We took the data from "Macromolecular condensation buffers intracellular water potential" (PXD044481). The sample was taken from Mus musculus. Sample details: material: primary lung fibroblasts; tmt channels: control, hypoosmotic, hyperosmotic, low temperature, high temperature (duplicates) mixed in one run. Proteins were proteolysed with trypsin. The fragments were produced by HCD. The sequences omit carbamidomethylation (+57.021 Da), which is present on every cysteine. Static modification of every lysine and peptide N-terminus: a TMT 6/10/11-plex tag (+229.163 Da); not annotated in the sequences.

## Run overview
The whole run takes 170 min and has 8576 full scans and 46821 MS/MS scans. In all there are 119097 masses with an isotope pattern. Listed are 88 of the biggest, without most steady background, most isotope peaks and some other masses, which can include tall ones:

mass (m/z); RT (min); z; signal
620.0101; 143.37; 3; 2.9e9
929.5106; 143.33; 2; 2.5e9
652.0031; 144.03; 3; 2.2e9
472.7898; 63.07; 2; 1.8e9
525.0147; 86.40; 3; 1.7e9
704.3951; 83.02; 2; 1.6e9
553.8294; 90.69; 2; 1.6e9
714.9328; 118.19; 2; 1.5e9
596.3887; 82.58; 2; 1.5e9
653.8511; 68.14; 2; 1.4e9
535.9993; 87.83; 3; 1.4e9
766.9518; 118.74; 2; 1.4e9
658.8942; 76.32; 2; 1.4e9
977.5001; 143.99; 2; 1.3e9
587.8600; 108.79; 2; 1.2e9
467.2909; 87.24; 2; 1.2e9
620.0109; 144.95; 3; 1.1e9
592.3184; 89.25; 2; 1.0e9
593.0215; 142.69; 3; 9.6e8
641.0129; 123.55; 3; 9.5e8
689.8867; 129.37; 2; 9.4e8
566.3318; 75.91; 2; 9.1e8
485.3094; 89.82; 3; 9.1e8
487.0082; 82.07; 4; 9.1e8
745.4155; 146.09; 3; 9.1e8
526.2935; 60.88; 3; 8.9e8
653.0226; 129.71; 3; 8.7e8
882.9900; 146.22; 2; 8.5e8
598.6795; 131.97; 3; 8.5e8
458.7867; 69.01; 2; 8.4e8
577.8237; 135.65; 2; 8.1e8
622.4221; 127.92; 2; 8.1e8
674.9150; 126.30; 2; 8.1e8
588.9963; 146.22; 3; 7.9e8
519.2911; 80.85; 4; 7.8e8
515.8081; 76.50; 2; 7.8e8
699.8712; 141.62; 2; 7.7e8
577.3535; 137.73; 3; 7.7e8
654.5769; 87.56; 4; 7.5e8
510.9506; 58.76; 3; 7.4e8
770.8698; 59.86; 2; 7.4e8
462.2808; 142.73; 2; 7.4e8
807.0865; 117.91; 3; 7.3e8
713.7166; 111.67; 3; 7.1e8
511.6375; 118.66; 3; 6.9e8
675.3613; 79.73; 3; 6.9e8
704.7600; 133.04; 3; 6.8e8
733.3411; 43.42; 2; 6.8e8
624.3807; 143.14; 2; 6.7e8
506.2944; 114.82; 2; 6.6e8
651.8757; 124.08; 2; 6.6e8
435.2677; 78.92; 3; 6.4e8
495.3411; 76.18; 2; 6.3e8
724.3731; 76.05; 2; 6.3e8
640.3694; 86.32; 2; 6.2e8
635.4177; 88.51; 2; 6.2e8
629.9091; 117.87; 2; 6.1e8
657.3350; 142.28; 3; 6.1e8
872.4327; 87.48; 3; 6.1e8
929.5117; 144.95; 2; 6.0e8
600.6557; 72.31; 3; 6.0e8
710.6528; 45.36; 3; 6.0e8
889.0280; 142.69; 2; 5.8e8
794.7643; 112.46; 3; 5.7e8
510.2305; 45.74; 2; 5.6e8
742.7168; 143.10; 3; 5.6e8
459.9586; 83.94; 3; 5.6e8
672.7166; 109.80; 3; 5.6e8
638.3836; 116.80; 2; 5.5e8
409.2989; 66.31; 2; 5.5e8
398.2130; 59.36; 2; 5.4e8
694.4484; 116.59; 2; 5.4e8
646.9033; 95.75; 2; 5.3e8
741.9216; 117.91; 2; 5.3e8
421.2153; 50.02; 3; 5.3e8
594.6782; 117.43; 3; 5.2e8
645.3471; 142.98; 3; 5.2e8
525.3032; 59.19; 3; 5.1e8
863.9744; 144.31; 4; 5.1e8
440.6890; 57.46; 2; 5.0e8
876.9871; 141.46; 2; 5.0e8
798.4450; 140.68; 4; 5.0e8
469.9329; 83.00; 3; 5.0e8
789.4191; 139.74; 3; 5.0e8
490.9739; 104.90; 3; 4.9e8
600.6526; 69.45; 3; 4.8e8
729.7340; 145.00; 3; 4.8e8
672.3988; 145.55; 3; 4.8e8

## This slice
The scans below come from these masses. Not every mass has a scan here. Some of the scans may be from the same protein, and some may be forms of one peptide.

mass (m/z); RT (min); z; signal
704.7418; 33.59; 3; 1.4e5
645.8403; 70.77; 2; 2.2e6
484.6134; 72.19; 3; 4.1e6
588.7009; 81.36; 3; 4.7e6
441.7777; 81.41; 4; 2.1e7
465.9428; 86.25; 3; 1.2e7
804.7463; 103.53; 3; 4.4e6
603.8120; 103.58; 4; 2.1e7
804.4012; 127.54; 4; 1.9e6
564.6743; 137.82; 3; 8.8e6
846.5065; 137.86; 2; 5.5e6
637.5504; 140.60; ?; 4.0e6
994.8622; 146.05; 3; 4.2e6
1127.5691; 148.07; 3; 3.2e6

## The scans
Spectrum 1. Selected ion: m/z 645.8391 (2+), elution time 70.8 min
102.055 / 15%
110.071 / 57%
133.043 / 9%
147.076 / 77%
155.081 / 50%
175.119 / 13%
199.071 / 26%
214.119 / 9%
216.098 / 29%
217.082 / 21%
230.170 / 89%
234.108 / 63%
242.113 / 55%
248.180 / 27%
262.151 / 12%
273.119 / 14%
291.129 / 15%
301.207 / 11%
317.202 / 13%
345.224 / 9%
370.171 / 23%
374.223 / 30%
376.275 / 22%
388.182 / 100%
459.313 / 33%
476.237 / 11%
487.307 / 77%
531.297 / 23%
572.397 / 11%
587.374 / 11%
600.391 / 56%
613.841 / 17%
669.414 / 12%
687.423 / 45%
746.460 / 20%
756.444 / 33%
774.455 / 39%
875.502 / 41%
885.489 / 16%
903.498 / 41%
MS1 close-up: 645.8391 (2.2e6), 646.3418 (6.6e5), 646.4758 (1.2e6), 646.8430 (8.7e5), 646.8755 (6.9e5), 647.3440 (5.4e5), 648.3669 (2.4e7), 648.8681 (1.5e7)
Top candidate: SGILSSEPGSQ, high
Protein: Dedicator of cytokinesis protein 5 (Dock5, B2RY04)
Peak assignments: 147.08 is y1 +Q; 234.11 is y2 +S; 291.13 is y3 +G; 388.18 is y4 +P; 317.20 is b1 +S; 374.22 is b2 +G; 487.31 is b3 +I; 600.39 is b4 +L; 687.42 is b5 +S; 774.46 is b6 +S; 903.50 is b7 +E; 216.10 is y2-18; 217.08 is y2-17; 273.12 is y3-18; 370.17 is y4-18; 669.41 is b5-18; 756.44 is b6-18; 885.49 is b7-18; 459.31 is a3; 572.40 is a4; 746.46 is a6; 875.50 is a7; 155.08 is internal PG; 242.11 is internal PGS; 102.06 is imm(E); 230.17 is cleaved tag

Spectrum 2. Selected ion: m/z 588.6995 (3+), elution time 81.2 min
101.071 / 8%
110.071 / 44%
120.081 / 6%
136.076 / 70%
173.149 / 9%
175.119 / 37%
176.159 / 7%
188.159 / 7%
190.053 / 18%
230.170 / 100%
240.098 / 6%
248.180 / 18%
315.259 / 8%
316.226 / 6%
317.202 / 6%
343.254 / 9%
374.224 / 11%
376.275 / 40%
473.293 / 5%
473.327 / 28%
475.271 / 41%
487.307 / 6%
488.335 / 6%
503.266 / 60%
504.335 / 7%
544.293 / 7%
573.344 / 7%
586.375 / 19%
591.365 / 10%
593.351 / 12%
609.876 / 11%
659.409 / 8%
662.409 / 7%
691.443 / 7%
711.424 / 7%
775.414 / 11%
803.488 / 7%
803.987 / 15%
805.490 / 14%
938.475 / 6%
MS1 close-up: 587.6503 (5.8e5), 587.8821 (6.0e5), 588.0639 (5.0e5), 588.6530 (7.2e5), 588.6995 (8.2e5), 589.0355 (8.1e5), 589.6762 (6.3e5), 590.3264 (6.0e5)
Top candidate: LTEQLKPLHAR, high
Protein: Dedicator of cytokinesis protein 5 (Dock5, B2RY04)
Peak assignments: 175.12 is y1 +R; 593.35 is y5; 711.42 is y10^2; 343.25 is b1 +L; 573.34 is b3 +TE; 586.38 is b6^2 +QLK; 691.44 is b8^2 +PL; 315.26 is a1; 101.07 is imm(Q); 110.07 is imm(H); 230.17 is cleaved tag

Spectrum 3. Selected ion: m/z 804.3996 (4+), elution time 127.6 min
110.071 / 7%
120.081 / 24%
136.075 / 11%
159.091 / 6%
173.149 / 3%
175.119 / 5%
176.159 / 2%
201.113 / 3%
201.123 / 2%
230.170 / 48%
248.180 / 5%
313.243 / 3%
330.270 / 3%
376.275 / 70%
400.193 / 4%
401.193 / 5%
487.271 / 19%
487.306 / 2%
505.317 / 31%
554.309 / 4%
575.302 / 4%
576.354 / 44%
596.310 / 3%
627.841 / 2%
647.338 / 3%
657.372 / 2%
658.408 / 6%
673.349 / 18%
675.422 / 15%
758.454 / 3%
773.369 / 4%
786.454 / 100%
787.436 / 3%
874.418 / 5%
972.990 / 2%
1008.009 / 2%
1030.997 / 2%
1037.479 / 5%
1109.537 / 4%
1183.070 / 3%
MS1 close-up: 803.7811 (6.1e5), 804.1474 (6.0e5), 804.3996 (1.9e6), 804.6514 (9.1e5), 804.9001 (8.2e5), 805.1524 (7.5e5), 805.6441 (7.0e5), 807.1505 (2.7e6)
Top candidate: AADWLFSADVNRPPGSTVYTCM[Oxidation]LNQR, low
Protein: Sarcosine dehydrogenase, mitochondrial (Sardh, Q99LB7), if the peptide is right
Peak assignments: 175.12 is y1 +R; 487.27 is b3 +AAD; 673.35 is b4 +W; 1008.01 is b17^2; 400.19 is y3-17; 773.37 is y6-64; 874.42 is y7-64; 1037.48 is y8-64; 120.08 is imm(F); 136.08 is imm(Y); 159.09 is imm(W); 230.17 is cleaved tag

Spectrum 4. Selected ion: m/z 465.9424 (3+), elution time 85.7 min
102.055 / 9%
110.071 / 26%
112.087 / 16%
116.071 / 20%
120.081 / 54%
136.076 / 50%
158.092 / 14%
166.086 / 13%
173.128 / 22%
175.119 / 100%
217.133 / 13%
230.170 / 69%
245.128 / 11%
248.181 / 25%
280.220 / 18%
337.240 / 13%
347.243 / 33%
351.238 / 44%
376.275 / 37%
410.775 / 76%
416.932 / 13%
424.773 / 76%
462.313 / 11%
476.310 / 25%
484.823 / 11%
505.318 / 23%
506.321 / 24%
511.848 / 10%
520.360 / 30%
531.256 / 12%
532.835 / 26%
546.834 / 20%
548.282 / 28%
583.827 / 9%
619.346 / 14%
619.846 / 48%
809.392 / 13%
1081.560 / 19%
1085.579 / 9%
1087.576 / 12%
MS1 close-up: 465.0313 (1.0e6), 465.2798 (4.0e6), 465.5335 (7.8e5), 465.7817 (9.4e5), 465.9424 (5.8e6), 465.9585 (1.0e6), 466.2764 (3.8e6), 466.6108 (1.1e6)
Top candidate: KNFPFER, high
Protein: U5 small nuclear ribonucleoprotein 200 kDa helicase (Snrnp200, Q6P4T2)
Peak assignments: 175.12 is y1 +R; 548.28 is y4 +PFE; 809.39 is y6 +NF; 351.24 is b2^2 +KN; 424.77 is b3^2 +F; 546.83 is b5^2 +PF; 158.09 is y1-17; 531.26 is y4-17; 102.06 is imm(E); 112.09 is imm(R-17); 120.08 is imm(F); 230.17 is cleaved tag

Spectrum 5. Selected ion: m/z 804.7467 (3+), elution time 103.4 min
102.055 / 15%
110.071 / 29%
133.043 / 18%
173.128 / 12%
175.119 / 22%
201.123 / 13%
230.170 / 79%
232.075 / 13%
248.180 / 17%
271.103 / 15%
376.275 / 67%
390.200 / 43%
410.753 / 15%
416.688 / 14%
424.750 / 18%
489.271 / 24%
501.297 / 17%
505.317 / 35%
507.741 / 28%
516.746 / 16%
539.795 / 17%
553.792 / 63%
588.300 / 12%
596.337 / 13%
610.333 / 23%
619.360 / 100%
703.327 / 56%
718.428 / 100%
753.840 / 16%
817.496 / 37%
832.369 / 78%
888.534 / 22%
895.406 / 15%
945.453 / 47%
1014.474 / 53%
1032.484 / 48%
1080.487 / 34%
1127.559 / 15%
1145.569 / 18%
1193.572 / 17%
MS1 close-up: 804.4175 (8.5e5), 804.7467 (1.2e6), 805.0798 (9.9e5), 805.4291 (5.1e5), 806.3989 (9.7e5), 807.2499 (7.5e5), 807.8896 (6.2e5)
Top candidate: RDPLHEELLGQGCVFQER, fairly high
Protein: Sarcosine dehydrogenase, mitochondrial (Sardh, Q99LB7)
Peak assignments: 175.12 is y1 +R; 895.41 is y7; 1080.49 is y9 +GQ; 1193.57 is y10 +L; 501.30 is b2 +RD; 424.75 is b5^2 +PLH; 489.27 is b6^2 +E; 553.79 is b7^2 +E; 610.33 is b8^2 +L; 102.06 is imm(E); 110.07 is imm(H); 133.04 is imm(C(cam)); 230.17 is cleaved tag

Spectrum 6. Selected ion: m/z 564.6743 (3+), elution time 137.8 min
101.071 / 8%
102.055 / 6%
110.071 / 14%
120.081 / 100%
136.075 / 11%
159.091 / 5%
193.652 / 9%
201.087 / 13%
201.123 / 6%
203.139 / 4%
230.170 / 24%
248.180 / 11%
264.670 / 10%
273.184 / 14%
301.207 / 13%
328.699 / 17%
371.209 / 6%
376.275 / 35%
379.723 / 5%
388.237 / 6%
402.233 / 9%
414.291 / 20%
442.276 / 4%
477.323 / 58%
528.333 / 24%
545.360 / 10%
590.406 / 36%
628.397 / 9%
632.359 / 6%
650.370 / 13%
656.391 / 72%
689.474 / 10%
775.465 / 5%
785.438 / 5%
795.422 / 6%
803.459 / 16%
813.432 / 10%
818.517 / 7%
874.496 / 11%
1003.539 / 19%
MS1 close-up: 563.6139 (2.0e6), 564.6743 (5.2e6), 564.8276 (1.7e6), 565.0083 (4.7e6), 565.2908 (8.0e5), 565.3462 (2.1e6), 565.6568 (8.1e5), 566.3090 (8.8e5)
Top candidate: AINQFAEVLTK, high
Protein: Dedicator of cytokinesis protein 5 (Dock5, B2RY04)
Peak assignments: 376.28 is y1 +K; 477.32 is y2 +T; 590.41 is y3 +L; 689.47 is y4 +V; 818.52 is y5 +E; 301.21 is b1 +A; 414.29 is b2 +I; 528.33 is b3 +N; 656.39 is b4 +Q; 803.46 is b5 +F; 874.50 is b6 +A; 1003.54 is b7 +E; 628.40 is a4; 775.47 is a5; 201.09 is internal AE; 101.07 is imm(Q); 102.06 is imm(E); 120.08 is imm(F); 230.17 is cleaved tag

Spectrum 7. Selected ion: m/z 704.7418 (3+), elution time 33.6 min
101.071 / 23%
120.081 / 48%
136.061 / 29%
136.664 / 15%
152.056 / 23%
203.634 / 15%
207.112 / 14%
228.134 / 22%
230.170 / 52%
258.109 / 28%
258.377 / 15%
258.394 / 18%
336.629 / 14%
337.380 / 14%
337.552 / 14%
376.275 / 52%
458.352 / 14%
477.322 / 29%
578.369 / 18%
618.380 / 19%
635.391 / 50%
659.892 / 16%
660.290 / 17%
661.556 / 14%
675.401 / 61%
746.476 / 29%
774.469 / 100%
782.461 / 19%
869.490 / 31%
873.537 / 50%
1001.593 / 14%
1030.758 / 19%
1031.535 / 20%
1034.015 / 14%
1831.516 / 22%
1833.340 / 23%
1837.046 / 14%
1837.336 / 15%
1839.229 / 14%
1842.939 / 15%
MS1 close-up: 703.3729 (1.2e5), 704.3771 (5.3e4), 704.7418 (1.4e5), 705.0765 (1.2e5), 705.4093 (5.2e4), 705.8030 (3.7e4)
Top candidate: LGFAGVVQEISFGTTK, high
Protein: T-complex protein 1 subunit epsilon (Cct5, P80316)
Peak assignments: 376.28 is y1 +K; 477.32 is y2 +T; 578.37 is y3 +T; 635.39 is y4 +G; 782.46 is y5 +F; 869.49 is y6 +S; 618.38 is b4; 675.40 is b5 +G; 774.47 is b6 +V; 873.54 is b7 +V; 1001.59 is b8 +Q; 746.48 is a6; 228.13 is internal VQ; 258.11 is internal QE; 101.07 is imm(Q); 120.08 is imm(F); 230.17 is cleaved tag

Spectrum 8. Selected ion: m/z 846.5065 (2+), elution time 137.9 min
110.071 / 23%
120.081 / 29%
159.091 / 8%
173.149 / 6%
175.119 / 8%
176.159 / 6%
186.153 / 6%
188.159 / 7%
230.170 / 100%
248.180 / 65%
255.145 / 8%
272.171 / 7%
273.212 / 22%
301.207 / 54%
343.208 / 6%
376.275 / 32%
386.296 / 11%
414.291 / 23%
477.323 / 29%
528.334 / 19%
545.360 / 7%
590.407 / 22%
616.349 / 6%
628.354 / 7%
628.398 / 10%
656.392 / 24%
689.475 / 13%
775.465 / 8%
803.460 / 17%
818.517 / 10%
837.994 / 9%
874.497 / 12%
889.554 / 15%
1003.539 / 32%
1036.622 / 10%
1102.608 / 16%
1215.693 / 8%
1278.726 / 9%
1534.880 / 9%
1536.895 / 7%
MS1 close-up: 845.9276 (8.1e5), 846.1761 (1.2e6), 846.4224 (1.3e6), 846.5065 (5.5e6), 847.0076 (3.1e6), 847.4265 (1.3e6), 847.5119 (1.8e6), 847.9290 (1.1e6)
Same neutral mass as scan 6, at another charge and at about the same time. Recurring here: scan 6's b5, b6, b7, y1, y2, y3, y4 and y5.
Top candidate: AINQFAEVLTK, high
Protein: Dedicator of cytokinesis protein 5 (Dock5, B2RY04)
Peak assignments: 376.28 is y1 +K; 477.32 is y2 +T; 590.41 is y3 +L; 689.48 is y4 +V; 818.52 is y5 +E; 889.55 is y6 +A; 1036.62 is y7 +F; 1278.73 is y9 +NQ; 301.21 is b1 +A; 414.29 is b2 +I; 528.33 is b3 +N; 656.39 is b4 +Q; 803.46 is b5 +F; 874.50 is b6 +A; 1003.54 is b7 +E; 1102.61 is b8 +V; 1215.69 is b9 +L; 273.21 is a1; 386.30 is a2; 628.40 is a4; 775.47 is a5; 837.99 is parent-17^2; 120.08 is imm(F); 230.17 is cleaved tag

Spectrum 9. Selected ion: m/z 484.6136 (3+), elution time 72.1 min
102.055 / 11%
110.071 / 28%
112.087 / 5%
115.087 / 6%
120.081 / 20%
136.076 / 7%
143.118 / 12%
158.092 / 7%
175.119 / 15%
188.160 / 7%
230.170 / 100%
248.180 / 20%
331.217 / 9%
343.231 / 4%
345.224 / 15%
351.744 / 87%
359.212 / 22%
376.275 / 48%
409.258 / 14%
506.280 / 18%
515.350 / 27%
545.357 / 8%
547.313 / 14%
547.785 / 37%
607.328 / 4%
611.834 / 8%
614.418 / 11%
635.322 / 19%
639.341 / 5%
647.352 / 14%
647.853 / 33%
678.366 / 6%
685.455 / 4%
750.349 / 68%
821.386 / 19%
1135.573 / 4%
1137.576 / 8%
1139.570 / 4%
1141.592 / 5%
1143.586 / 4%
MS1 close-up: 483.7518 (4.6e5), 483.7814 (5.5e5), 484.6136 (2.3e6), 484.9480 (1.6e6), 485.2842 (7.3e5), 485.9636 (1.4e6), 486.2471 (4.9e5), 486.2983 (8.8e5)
Top candidate: EFEDAVRK, high
Protein: ER degradation-enhancing alpha-mannosidase-like protein 3 (Edem3, Q2HXL6)
Peak assignments: 376.28 is y1 +K; 351.74 is y4^2 +AVR; 409.26 is y5^2 +D; 547.31 is y7^2 +FE; 359.21 is b1 +E; 506.28 is b2 +F; 635.32 is b3 +E; 750.35 is b4 +D; 821.39 is b5 +A; 515.35 is y2-17; 614.42 is y3-17; 685.46 is y4-17; 343.23 is y4-17^2; 331.22 is a1; 607.33 is a3; 102.06 is imm(E); 112.09 is imm(R-17); 120.08 is imm(F); 230.17 is cleaved tag

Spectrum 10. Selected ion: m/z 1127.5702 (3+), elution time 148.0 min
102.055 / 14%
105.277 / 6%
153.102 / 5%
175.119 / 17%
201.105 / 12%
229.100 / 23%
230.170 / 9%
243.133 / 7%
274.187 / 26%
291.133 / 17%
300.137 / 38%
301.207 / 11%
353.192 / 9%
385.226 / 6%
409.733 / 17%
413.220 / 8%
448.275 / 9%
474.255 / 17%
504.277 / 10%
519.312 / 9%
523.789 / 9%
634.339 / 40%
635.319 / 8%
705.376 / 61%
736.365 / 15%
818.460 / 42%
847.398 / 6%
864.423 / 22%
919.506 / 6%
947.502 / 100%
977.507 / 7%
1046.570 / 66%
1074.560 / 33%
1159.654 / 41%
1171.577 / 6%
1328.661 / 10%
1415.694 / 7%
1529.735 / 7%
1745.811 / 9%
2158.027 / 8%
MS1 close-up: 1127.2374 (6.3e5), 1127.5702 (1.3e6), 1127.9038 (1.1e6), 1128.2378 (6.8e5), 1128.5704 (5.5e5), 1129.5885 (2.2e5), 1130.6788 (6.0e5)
Top candidate: AFADALEVIPM[Oxidation]ALSENSGMNPIQTMTEVR, low / AFADALEVIPMALSENSGM[Oxidation]NPIQTMTEVR, very low
Localization is not certain.
Protein: T-complex protein 1 subunit epsilon (Cct5, P80316)
Peak assignments (top candidate): 175.12 is y1 +R; 274.19 is y2 +V; 504.28 is y4 +TE; 635.32 is y5 +M; 736.37 is y6 +T; 864.42 is y7 +Q; 977.51 is y8 +I; 1074.56 is y9 +P; 301.21 is b1 +A; 448.28 is b2 +F; 519.31 is b3 +A; 634.34 is b4 +D; 705.38 is b5 +A; 818.46 is b6 +L; 947.50 is b7 +E; 1046.57 is b8 +V; 1159.65 is b9 +I; 847.40 is y7-17; 1171.58 is y10-17; 2158.03 is y20-64; 919.51 is a7; 243.13 is internal LE; 102.06 is imm(E); 230.17 is cleaved tag

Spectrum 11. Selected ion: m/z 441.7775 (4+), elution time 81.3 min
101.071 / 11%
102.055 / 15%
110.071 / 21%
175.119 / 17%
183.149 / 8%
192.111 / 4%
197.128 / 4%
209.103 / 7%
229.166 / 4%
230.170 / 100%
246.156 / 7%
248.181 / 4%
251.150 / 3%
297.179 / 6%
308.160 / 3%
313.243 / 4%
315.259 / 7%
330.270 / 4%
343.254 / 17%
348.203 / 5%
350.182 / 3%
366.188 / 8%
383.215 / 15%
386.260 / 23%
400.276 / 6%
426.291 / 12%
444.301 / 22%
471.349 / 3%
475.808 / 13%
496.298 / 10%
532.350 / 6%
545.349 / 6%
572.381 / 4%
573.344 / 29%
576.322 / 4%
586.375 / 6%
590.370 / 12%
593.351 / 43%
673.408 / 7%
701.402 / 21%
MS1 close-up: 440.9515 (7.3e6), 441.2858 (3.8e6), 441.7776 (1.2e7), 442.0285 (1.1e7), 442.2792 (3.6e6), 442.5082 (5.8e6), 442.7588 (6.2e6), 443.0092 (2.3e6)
The same neutral mass as scan 2, at another charge and at about the same time. Recurring here: scan 2's b1, b3, b6^2, y1 and y5.
Top candidate: LTEQLKPLHAR, high
Protein: Dedicator of cytokinesis protein 5 (Dock5, B2RY04)
Peak assignments: 175.12 is y1 +R; 246.16 is y2 +A; 383.22 is y3 +H; 192.11 is y3^2; 496.30 is y4 +L; 593.35 is y5 +P; 297.18 is y5^2; 475.81 is y6^2 +K; 532.35 is y7^2 +L; 343.25 is b1 +L; 444.30 is b2 +T; 573.34 is b3 +E; 701.40 is b4 +Q; 586.38 is b6^2 +LK; 366.19 is y3-17; 576.32 is y5-17; 426.29 is b2-18; 315.26 is a1; 545.35 is a3; 673.41 is a4; 209.10 is internal HA; 251.15 is internal LH; 348.20 is internal PLH; 471.35 is internal LK; 101.07 is imm(Q); 102.06 is imm(E); 110.07 is imm(H); 230.17 is cleaved tag

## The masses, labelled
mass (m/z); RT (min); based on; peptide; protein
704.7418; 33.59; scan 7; LGFAGVVQEISFGTTK; Cct5
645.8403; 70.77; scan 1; SGILSSEPGSQ; Dock5
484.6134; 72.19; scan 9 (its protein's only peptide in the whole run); EFEDAVRK; Edem3 (rests on one peptide)
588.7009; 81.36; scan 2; LTEQLKPLHAR; Dock5
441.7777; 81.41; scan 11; LTEQLKPLHAR; Dock5
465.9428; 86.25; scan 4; KNFPFER; Snrnp200
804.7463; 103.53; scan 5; RDPLHEELLGQGCVFQER; Sardh
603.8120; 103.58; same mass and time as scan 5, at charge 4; RDPLHEELLGQGCVFQER; Sardh
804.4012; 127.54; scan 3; AADWLFSADVNRPPGSTVYTCM[Oxidation]LNQR (uncertain); Sardh, if the peptide is right
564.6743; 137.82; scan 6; AINQFAEVLTK; Dock5
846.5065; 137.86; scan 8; AINQFAEVLTK; Dock5
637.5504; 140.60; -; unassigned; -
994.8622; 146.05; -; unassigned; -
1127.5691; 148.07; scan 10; AFADALEVIPM[Oxidation]ALSENSGMNPIQTMTEVR (site uncertain); Cct5

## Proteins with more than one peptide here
- Scans 1, 2, 6, 8 and 11: 3 peptides of Dedicator of cytokinesis protein 5 (Dock5, B2RY04). These scans cover residues 1020-1030, 1611-1621 and 1858-1868 of its 1868 residues.
- Scans 7 and 10: 2 peptides of T-complex protein 1 subunit epsilon (Cct5, P80316). These scans cover residues 353-368 and 450-478 of its 541 residues.